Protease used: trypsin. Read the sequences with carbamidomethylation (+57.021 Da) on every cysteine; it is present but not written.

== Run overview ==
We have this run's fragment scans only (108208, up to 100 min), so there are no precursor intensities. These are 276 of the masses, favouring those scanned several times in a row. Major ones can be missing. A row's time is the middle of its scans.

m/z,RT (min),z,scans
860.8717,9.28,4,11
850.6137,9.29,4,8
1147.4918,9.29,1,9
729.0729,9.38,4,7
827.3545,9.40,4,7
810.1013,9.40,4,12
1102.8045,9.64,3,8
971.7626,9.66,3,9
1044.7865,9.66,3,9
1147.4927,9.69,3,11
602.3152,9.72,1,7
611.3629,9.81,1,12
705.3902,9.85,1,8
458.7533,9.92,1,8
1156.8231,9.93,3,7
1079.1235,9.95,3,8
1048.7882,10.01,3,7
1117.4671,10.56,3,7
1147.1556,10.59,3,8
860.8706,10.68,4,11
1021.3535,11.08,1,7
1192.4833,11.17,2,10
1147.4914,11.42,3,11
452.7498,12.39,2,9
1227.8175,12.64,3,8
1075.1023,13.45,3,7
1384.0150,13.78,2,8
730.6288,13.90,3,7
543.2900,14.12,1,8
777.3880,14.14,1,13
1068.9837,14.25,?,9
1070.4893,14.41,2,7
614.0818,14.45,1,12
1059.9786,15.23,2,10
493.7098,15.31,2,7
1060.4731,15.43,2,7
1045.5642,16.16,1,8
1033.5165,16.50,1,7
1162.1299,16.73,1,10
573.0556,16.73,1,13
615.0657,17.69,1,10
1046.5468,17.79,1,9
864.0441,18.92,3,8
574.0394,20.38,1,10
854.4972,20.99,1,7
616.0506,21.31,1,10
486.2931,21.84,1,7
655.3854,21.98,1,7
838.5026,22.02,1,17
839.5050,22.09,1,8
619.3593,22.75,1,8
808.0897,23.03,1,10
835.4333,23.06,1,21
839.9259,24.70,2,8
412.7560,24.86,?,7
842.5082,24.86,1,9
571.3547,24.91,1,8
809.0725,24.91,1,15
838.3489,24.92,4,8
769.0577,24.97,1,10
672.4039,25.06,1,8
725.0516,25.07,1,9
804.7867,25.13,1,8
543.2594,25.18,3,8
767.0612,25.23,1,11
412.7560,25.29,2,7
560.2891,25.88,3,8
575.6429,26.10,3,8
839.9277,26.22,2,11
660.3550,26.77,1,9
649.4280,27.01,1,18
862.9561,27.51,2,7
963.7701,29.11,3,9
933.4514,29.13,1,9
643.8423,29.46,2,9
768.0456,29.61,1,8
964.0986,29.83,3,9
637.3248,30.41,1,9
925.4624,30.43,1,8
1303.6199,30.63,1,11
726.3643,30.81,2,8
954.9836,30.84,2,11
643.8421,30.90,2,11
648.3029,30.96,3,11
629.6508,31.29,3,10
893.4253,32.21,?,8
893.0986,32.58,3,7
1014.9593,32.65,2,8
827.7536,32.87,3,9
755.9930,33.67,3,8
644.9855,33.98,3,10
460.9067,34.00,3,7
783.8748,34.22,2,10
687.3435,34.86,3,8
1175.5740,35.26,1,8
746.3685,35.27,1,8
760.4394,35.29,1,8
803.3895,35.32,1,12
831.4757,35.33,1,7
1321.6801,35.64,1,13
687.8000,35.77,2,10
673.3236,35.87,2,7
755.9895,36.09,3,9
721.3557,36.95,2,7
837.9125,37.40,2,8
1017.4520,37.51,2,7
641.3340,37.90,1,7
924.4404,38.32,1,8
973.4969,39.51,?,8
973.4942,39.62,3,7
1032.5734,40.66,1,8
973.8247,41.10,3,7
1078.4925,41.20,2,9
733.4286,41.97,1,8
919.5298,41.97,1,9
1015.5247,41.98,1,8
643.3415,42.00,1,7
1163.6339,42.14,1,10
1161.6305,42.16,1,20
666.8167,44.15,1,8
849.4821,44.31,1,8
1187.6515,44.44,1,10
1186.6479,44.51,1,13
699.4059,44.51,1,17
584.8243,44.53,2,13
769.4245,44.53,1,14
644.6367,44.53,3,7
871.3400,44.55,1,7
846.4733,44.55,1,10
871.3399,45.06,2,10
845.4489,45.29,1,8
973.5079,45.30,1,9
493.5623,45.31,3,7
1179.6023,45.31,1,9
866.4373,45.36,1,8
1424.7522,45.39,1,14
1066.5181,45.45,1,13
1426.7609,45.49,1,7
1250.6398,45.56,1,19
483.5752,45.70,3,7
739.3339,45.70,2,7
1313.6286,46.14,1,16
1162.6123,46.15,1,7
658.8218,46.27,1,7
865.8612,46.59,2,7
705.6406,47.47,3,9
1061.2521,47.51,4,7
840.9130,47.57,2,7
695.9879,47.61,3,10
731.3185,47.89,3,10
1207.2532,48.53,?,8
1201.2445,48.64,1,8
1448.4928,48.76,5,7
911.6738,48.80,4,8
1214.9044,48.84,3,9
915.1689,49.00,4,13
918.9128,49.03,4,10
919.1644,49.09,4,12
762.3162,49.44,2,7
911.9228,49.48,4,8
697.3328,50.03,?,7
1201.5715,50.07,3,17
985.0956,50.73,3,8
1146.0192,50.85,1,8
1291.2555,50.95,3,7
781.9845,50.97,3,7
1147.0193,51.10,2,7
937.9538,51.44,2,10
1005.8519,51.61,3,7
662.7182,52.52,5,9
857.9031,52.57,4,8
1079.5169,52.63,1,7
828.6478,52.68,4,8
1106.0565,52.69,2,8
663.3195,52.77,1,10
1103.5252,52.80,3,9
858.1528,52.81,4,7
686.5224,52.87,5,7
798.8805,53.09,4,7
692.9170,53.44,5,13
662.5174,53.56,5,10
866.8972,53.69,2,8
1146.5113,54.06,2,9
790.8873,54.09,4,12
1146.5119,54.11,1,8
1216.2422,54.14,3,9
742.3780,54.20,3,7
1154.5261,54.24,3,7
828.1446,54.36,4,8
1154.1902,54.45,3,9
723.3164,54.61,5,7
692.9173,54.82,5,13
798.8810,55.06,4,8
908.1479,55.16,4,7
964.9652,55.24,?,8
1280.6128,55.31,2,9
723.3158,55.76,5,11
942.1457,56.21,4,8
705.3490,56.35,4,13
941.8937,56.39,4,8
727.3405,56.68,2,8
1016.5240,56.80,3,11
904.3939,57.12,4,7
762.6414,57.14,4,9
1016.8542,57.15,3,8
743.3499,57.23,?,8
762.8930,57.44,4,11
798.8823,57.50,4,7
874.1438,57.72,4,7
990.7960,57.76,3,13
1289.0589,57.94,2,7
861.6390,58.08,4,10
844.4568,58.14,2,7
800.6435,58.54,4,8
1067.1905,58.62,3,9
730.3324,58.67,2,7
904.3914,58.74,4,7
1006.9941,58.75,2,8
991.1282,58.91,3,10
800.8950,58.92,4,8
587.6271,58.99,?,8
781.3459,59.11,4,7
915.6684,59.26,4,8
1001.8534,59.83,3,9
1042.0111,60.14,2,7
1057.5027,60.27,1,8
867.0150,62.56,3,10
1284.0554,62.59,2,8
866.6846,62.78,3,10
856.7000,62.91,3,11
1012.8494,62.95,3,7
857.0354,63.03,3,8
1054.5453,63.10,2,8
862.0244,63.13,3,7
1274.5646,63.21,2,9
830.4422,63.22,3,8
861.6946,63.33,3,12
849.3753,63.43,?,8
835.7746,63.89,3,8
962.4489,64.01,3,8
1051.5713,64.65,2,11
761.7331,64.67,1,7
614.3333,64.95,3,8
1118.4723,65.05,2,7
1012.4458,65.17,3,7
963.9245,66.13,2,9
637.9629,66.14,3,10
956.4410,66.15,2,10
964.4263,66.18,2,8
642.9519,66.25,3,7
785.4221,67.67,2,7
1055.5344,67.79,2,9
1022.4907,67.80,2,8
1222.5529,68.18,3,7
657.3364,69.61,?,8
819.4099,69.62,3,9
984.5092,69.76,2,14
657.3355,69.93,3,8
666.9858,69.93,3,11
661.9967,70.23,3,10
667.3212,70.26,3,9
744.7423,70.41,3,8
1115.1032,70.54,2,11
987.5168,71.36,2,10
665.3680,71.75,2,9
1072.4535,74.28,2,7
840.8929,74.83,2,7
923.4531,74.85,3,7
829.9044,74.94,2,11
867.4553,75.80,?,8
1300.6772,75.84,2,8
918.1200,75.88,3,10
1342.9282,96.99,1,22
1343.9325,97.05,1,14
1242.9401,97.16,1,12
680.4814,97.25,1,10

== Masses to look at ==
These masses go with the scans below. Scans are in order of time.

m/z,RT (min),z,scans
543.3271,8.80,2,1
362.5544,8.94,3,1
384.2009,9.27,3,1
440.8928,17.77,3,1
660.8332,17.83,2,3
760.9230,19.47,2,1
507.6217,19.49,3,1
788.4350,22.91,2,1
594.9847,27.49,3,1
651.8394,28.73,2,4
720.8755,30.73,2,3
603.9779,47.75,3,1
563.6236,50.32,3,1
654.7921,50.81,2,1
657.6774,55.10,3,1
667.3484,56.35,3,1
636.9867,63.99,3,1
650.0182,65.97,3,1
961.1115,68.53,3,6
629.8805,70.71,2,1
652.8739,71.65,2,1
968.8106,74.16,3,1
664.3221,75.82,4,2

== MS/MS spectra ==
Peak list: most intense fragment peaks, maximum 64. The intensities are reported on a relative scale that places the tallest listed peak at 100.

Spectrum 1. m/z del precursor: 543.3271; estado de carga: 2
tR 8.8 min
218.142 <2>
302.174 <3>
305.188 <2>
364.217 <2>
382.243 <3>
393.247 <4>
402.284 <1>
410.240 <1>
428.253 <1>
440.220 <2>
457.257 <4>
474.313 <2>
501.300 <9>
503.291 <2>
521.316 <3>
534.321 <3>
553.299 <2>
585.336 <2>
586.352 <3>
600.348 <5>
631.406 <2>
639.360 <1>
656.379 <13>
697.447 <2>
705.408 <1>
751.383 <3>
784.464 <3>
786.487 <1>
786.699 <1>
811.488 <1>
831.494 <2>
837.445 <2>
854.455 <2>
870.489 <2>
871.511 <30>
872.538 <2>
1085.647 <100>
Annotation: 457.257 y4, 585.336 y5, 656.379 y6, 784.464 y7, 871.511 y8, 302.174 b3, 501.300 b5, 440.220 y4-17, 639.360 y6-17, 534.321 prec-18^2
Call: TISKAKGQPR (confidence 0.99)

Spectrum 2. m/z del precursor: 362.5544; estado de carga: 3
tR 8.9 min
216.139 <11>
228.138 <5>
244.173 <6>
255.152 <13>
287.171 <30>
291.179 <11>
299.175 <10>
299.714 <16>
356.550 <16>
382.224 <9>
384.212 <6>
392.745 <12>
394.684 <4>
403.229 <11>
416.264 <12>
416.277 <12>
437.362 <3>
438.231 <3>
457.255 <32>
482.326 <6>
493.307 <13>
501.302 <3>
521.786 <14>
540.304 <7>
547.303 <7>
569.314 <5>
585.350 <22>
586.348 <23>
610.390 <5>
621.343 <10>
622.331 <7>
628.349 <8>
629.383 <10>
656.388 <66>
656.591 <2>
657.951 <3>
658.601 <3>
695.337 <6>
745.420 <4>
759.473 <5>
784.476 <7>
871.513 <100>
The same neutral mass as scan 1, in a different charge state and at about the same time. Recurring here: that scan's b5, y4, y5, y6, y7 and y8.
Annotation: 457.255 y4, 585.350 y5, 656.388 y6, 784.476 y7, 392.745 y7^2, 871.513 y8, 291.179 y8^3, 501.302 b5, 382.224 y3-18, 356.550 prec-18^3, 287.171 internal SKA
Call: TISKAKGQPR (confidence 0.99)

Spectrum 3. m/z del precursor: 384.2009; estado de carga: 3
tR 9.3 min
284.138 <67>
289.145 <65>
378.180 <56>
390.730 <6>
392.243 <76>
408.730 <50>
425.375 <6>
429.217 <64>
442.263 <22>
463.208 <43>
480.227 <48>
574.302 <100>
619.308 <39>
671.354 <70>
Annotation: 378.180 y3, 574.302 y5, 671.354 y6, 429.217 y8^2, 480.227 b4, 289.145 b5^2, 463.208 b4-17
Call: HRGEPPVACK (confidence 0.90)

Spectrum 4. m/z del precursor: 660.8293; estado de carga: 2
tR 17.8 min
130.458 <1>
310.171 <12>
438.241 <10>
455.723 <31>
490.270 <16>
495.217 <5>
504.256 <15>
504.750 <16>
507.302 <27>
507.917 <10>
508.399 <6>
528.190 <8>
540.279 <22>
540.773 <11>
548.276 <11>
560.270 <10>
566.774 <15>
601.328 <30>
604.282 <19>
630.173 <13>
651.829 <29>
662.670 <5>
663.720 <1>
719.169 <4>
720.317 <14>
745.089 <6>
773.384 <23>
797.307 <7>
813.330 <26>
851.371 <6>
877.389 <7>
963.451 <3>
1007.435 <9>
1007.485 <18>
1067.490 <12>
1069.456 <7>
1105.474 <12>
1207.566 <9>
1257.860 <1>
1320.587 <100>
Annotation: 601.328 y5, 773.384 y7, 455.723 y8^2, 1007.485 y9, 504.256 y9^2, 1207.566 y11, 604.282 y11^2, 548.276 b5, 720.317 b7, 651.829 prec-18^2
Call: LEAPHGDELPSR (confidence 0.90)

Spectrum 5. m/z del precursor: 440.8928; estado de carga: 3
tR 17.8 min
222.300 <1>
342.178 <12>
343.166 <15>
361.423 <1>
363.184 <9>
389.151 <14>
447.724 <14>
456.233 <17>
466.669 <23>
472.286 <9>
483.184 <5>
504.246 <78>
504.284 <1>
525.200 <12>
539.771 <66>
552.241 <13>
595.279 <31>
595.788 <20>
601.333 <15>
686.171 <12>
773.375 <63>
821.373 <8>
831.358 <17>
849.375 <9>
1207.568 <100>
Same neutral mass as scan 4, in a different charge state and at about the same time. Recurring here: that scan's y5, y7, y9^2 and y11.
Annotation: 472.286 y4, 601.333 y5, 773.375 y7, 504.246 y9^2, 539.771 y10^2, 1207.568 y11, 849.375 b8, 342.178 y3-17, 595.279 y11-18^2, 831.358 b8-18, 821.373 a8
Call: LEAPHGDELPSR (confidence 0.99)

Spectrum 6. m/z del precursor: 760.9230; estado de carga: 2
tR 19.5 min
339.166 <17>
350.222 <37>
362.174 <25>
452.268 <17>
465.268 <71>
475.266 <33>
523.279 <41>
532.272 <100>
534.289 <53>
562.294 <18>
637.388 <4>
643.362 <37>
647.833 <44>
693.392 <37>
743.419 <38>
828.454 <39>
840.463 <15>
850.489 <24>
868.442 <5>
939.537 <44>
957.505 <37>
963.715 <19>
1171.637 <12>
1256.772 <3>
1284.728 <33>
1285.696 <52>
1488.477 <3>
Annotation: 532.272 y6, 828.454 y9, 957.505 y10, 1171.637 y12, 1284.728 y13, 350.222 b3, 693.392 b6
Call: VHLTLEPAKGGAAEK (confidence 0.90)

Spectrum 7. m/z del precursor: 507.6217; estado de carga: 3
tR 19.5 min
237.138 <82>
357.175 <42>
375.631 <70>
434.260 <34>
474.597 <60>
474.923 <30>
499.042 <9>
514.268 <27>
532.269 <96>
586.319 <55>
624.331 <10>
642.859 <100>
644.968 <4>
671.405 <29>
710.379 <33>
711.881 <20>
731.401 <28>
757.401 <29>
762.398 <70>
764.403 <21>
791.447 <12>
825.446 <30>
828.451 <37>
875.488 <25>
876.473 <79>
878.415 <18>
Annotation: 532.269 y6, 731.401 y8, 828.451 y9, 586.319 y12^2, 642.859 y13^2, 474.597 y14^3, 237.138 b2, 514.268 y6-18
Call: VHLTLEPAKGGAAEK (confidence 0.90)

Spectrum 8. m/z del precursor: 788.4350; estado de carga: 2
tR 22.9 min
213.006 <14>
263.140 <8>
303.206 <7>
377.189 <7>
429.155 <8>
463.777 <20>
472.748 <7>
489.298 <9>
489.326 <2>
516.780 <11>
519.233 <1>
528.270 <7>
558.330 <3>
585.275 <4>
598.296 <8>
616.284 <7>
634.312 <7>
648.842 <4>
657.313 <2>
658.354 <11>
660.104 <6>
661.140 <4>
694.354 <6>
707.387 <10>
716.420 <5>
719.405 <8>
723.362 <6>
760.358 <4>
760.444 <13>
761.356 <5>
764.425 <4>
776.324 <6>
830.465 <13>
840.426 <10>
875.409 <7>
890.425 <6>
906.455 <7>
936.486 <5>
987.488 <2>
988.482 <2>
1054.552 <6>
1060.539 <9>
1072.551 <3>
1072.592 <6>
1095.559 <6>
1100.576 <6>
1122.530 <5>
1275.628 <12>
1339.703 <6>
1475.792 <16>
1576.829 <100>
Annotation: 303.206 y3, 263.140 b2, 377.189 b3, 634.312 b5, 1060.539 b9, 1054.552 y10-17, 648.842 y12-17^2
Call: YVNKEIQNAVNGVK (confidence 0.40)

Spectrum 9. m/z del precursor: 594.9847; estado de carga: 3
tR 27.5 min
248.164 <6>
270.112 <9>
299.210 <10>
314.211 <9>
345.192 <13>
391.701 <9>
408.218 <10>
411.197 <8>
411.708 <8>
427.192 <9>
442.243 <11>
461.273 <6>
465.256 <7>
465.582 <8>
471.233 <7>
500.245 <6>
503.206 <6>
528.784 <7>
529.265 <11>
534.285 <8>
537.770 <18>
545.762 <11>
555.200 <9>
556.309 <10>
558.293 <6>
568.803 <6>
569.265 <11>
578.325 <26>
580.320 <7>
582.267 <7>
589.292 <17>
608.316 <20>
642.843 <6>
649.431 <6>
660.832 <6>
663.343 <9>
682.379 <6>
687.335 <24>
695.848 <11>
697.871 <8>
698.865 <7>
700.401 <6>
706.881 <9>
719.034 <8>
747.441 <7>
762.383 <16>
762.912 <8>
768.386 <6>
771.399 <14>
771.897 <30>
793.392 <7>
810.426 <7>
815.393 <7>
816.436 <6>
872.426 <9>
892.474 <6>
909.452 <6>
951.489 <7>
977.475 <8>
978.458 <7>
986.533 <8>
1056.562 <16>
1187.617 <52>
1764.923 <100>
Annotation: 687.335 y7, 408.218 y8^2, 1056.562 y11, 528.784 y11^2, 578.325 y12^2, 642.843 y13^2, 706.881 y14^2, 771.399 y15^2, 697.871 y14-18^2, 762.383 y15-18^2, 951.489 b9-17, 568.803 b11-17^2, 270.112 internal GPD, 299.210 internal GLK
Call: QLEQEVAGLKGPDAEAK (confidence 0.90)

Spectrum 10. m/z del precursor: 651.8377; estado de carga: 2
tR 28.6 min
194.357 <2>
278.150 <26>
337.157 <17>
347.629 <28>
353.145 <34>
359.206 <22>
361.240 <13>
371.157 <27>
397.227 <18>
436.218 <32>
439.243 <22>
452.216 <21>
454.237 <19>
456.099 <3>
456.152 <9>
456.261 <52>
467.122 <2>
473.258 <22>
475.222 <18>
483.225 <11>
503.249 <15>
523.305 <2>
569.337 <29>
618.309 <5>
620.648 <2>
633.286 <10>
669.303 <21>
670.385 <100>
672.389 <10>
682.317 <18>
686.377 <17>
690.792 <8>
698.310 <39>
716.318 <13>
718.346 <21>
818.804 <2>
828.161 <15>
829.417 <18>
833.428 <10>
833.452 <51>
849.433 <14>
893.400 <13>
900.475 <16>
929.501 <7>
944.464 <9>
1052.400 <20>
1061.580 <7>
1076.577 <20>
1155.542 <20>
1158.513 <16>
Annotation: 359.206 y3, 456.261 y4, 569.337 y5, 670.385 y6, 833.452 y7, 371.157 b3, 633.286 b5, 944.464 b8, 353.145 b3-18, 452.216 b4-18, 716.318 b6-18, 829.417 b7-18
Call: EP[Oxidation]QVYTLPPSR (confidence 0.65)

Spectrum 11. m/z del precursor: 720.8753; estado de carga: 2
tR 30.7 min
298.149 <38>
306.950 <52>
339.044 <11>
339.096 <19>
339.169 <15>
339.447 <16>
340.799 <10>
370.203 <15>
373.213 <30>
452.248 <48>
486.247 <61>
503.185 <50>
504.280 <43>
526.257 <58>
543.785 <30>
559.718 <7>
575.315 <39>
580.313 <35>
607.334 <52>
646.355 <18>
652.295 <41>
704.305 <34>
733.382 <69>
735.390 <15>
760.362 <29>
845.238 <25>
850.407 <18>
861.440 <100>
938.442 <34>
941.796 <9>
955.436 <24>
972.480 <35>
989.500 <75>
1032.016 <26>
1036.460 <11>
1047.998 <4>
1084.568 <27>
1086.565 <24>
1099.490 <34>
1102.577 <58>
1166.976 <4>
Annotation: no ion series assigned
Call: none found

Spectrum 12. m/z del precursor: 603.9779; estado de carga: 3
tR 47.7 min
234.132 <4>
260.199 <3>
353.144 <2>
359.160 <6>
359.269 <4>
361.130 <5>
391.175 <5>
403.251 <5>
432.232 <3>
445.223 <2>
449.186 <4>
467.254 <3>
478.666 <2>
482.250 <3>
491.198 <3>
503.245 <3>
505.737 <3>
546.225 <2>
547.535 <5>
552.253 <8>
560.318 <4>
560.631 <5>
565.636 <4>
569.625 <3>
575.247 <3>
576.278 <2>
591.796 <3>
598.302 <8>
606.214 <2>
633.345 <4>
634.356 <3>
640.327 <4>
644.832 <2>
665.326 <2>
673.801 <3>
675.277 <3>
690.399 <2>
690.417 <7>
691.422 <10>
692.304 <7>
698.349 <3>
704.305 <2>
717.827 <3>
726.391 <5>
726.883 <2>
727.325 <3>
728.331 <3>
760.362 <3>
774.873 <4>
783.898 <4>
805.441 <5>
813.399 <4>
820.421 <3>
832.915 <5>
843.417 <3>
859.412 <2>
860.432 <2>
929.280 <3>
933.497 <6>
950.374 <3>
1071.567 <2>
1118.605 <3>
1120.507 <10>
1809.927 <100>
Annotation: 260.199 y2, 359.269 y3, 690.417 y6, 805.441 y7, 933.497 y8, 467.254 y8^2, 1118.605 y10, 633.345 y11^2, 726.391 y12^2, 783.898 y13^2, 565.636 y14^3, 359.160 b3, 692.304 b5, 503.245 b8^2, 1120.507 b9, 675.277 b5-17, 859.412 b7-18, 552.253 b9-17^2, 717.827 b12-17^2, 598.302 prec-17^3, 1809.927 prec, 391.175 internal WFG
Call: DKDWFGKQDPYAVLK (confidence 0.99)

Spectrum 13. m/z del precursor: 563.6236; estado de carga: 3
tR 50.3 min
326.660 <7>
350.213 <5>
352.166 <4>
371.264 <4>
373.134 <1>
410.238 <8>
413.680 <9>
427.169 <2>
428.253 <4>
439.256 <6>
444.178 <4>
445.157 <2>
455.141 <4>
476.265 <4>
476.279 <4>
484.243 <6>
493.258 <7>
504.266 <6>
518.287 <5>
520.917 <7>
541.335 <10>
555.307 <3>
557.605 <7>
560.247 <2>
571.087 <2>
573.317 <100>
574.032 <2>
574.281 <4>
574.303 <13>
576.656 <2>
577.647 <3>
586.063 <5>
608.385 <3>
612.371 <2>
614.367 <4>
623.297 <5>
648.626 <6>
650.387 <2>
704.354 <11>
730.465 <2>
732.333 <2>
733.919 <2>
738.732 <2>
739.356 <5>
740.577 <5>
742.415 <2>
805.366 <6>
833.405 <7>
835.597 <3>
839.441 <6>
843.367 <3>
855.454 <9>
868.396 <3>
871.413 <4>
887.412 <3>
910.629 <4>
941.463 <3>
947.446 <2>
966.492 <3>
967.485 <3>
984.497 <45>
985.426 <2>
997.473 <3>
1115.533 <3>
Annotation: no ion series assigned
Call: unassigned

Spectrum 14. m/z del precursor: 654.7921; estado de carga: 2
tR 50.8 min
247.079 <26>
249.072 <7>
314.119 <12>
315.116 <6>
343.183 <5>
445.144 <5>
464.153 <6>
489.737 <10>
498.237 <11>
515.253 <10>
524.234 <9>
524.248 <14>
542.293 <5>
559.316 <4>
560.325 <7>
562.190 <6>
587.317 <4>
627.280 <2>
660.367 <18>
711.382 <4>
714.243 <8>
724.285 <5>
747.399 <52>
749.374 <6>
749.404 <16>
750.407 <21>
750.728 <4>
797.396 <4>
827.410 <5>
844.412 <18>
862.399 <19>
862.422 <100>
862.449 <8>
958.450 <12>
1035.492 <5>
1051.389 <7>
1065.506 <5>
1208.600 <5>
Annotation: 747.399 y6, 862.422 y7, 247.079 b2, 562.190 b5, 844.412 y7-18
Call: DMEADQTTLER (confidence 0.90)

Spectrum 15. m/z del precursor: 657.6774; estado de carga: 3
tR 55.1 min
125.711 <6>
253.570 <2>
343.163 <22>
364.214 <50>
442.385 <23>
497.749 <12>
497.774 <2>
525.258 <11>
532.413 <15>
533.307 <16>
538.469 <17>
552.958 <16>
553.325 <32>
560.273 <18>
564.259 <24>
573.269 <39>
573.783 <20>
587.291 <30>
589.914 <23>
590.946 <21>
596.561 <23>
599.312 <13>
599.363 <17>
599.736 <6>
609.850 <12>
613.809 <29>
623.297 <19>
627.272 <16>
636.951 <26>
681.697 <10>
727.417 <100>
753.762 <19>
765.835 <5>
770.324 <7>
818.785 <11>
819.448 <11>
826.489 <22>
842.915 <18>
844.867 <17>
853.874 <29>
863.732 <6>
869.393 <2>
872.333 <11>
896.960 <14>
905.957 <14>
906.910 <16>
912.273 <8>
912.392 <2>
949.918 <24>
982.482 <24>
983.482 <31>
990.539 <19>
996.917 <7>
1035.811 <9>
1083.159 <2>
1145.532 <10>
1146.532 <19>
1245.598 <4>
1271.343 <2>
Annotation: 533.307 y5, 727.417 y7, 364.214 y7^2, 826.489 y8, 770.324 b8, 869.393 b9, 982.482 b10, 1145.532 b11, 573.269 b11^2, 905.957 y17-18^2, 564.259 b11-18^2, 613.809 b12-18^2
Call: AATGCHATVIYVPPPFAAK (confidence 0.90)

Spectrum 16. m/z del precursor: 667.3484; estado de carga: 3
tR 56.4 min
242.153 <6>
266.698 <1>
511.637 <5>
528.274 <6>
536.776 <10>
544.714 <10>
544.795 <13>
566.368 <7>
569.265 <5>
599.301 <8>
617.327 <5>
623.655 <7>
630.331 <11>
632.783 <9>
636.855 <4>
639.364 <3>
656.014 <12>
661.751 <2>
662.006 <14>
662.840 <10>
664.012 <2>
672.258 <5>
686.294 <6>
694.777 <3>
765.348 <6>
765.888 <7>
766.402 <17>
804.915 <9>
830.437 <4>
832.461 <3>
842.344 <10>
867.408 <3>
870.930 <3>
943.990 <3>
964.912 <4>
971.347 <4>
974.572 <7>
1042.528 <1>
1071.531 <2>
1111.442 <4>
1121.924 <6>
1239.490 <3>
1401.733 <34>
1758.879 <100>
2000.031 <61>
Annotation: 617.327 y5, 832.461 y7, 544.795 y9^2, 636.855 y11^2, 1401.733 y12, 765.888 y13^2, 1758.879 y15, 943.990 y16^2, 242.153 b2, 599.301 b5, 1071.531 y9-17, 870.930 y15-18^2, 2000.031 prec
Call: LQDLEEALQQSKEELAR (confidence 0.99)

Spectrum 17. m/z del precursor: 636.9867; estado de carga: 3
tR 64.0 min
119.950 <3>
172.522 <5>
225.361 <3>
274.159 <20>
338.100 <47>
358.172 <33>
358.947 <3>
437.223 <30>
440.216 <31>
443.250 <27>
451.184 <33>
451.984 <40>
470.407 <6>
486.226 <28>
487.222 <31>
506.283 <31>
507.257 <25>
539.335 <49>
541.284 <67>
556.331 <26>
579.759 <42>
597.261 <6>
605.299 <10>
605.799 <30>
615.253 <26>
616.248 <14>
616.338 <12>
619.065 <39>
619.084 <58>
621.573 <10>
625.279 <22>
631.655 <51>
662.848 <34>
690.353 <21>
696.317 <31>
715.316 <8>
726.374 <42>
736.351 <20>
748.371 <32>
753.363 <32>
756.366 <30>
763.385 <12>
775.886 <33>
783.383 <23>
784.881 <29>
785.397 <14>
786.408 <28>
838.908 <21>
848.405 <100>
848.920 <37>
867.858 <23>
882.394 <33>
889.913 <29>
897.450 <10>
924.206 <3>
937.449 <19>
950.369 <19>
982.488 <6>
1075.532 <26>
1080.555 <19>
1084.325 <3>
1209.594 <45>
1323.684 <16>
Annotation: 437.223 y3, 753.363 y6, 1080.555 y9, 1209.594 y10, 605.299 y10^2, 726.374 y12^2, 783.383 y13^2, 736.351 y6-17, 838.908 y14-18^2, 440.216 b4-18
Call: TLENELEVVEGMKFDR (confidence 0.90)

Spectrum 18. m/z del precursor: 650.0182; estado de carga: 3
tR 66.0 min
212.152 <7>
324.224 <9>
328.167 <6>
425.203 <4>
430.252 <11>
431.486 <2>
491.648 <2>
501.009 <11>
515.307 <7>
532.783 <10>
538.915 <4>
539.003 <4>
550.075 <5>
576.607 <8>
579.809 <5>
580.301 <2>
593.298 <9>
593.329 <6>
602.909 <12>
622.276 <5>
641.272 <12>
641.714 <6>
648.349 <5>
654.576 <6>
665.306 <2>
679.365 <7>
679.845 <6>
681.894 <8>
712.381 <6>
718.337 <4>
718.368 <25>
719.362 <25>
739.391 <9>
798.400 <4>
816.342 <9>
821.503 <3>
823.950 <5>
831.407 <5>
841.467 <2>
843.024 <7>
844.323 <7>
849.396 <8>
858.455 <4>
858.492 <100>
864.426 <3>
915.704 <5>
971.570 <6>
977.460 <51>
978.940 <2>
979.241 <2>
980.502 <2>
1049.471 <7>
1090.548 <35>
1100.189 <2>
Annotation: 648.349 y6, 858.492 y8, 971.570 y9, 328.167 b3, 718.368 b7, 849.396 b8, 425.203 b8^2, 977.460 b9, 1090.548 b10, 841.467 y8-17, 831.407 b8-18, 324.224 internal IPI
Call: NRGGLGYMQIPILADTTK (confidence 0.90)

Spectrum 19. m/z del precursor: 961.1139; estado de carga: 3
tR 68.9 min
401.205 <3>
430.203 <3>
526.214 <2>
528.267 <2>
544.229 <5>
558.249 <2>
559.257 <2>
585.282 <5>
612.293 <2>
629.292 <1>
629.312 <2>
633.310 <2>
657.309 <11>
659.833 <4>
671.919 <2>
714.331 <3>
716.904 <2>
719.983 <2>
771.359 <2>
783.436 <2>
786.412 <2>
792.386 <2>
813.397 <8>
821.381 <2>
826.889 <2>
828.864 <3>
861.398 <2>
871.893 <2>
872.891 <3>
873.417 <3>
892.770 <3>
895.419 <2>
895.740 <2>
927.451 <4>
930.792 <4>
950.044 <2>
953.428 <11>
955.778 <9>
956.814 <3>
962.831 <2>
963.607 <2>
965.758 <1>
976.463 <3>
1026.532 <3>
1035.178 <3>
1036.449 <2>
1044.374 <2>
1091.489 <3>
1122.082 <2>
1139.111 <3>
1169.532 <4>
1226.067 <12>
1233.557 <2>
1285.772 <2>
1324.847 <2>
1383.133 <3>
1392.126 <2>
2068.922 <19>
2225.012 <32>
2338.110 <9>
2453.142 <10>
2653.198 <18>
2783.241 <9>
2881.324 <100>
Annotation: 927.451 y8, 528.267 y9^2, 2225.012 y19, 2338.110 y20, 2453.142 y21, 544.229 b5, 657.309 b6, 771.359 b7, 526.214 b5-18, 821.381 b15-18^2, 2068.922 b18-17, 1091.489 b19-18^2, 629.312 a6, 2881.324 prec
Call: AEIDDLNASMETIQKS[Phospho]KMNAEAHVR (confidence 0.30); AEIDDLNASMET[Phospho]IQKSKMNAEAHVR (confidence 0.30); AEIDDLNAS[Phospho]METIQKSKMNAEAHVR (confidence 0.25)

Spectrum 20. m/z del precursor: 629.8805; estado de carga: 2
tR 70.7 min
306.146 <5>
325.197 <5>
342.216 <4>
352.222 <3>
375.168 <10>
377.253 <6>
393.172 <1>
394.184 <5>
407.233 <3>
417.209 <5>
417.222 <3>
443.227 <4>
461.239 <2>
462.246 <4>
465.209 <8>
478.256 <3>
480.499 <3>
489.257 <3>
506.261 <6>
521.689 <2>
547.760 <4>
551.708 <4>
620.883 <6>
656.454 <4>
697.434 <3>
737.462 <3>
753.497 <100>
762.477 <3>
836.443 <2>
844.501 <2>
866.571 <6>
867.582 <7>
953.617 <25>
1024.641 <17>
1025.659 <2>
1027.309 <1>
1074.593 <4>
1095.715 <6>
Annotation: 656.454 y6, 753.497 y7, 377.253 y7^2, 866.571 y8, 953.617 y9, 1024.641 y10, 306.146 b3, 393.172 b4, 506.261 b5, 342.216 y3-17, 375.168 b4-18, 620.883 prec-18^2
Call: YAASLPALLLAR (confidence 0.90)

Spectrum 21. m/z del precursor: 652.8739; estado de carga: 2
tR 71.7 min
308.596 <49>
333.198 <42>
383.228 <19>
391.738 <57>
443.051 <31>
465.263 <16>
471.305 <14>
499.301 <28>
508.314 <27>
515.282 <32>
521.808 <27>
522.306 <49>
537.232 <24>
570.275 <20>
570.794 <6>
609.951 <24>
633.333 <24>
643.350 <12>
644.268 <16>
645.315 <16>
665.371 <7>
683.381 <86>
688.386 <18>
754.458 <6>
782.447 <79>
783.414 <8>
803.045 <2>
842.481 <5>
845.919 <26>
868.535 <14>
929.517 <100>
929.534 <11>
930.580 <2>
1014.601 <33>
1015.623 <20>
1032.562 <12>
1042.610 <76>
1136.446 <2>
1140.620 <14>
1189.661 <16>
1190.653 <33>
Annotation: 499.301 b5, 683.381 b7, 782.447 b8, 929.517 b9, 465.263 b9^2, 1042.610 b10, 521.808 b10^2, 1189.661 b11, 665.371 b7-18, 471.305 a5, 754.458 a8, 1014.601 a10
Call: RTVAAPSVFIFP (confidence 0.99)

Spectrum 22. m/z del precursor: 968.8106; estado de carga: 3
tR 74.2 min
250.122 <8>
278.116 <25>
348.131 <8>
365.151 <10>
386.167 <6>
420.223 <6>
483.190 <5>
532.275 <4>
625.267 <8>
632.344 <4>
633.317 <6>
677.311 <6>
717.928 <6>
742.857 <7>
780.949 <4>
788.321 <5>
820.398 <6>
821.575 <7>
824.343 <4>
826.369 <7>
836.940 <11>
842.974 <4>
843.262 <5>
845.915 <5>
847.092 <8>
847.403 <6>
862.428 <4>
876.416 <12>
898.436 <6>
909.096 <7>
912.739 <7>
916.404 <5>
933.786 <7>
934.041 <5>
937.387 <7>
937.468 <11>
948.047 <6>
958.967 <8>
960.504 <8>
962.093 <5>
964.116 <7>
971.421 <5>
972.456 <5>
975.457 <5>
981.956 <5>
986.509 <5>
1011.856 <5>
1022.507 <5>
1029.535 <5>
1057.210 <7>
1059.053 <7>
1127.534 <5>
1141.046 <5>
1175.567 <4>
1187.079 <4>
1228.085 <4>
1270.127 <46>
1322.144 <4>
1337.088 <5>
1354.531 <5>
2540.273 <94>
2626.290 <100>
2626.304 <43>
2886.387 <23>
Annotation: 532.275 y5, 633.317 y6, 960.504 y9, 836.940 y15^2, 1270.127 y22^2, 847.092 y22^3, 2626.290 y23, 278.116 b2, 365.151 b3, 625.267 b5, 788.321 b6, 972.456 b16^2, 1127.534 b19-17^2, 250.122 a2, 386.167 internal VGNN[Deamidated]
Call: NYSPYYNTIDDLKDQIVDLTVGNN[Deamidated]K at M+1 (confidence 0.55)

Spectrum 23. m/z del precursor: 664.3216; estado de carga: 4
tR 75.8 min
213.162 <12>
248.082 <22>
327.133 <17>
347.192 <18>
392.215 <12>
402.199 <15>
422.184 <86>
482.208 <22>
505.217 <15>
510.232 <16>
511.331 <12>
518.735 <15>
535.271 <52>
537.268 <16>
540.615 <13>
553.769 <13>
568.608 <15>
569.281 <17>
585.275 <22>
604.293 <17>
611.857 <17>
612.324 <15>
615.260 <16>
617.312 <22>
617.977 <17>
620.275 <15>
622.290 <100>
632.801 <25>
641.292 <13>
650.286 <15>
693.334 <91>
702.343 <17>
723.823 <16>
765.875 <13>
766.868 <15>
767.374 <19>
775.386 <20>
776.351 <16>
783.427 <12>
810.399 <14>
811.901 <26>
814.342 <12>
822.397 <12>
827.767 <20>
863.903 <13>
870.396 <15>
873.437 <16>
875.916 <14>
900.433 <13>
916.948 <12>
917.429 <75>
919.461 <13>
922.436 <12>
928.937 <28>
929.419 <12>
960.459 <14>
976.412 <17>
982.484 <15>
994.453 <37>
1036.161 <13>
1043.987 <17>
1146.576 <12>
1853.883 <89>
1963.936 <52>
Annotation: 422.184 y3, 535.271 y4, 622.290 y5, 693.334 y6, 553.769 y10^2, 604.293 y5-18, 402.199 y7-18^2, 976.412 y9-17, 1963.936 y18-17
Call: DVVMTQT[Phospho]PLSLPVSLGDQASISCR (confidence 0.45); DVVMT[Phospho]QTPLSLPVSLGDQASISCR (confidence 0.10)

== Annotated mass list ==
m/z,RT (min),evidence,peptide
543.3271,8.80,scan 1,TISKAKGQPR
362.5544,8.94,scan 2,TISKAKGQPR
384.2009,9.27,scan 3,HRGEPPVACK
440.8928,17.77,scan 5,LEAPHGDELPSR
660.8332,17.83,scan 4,LEAPHGDELPSR
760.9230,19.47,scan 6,VHLTLEPAKGGAAEK
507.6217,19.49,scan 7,VHLTLEPAKGGAAEK
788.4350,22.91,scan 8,YVNKEIQNAVNGVK (only a guess)
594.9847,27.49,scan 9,QLEQEVAGLKGPDAEAK
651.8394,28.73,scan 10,EP[Oxidation]QVYTLPPSR (uncertain)
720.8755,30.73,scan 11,unknown
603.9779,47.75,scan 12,DKDWFGKQDPYAVLK
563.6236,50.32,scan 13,unknown
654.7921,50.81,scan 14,DMEADQTTLER
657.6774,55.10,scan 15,AATGCHATVIYVPPPFAAK
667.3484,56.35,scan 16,LQDLEEALQQSKEELAR
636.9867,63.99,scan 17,TLENELEVVEGMKFDR
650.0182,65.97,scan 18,NRGGLGYMQIPILADTTK
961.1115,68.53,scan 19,AEIDDLNASMETIQKS[Phospho]KMNAEAHVR (site uncertain)
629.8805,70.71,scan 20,YAASLPALLLAR
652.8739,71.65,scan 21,RTVAAPSVFIFP
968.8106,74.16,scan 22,NYSPYYNTIDDLKDQIVDLTVGNN[Deamidated]K at M+1 (uncertain)
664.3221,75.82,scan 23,DVVMTQT[Phospho]PLSLPVSLGDQASISCR (only a guess)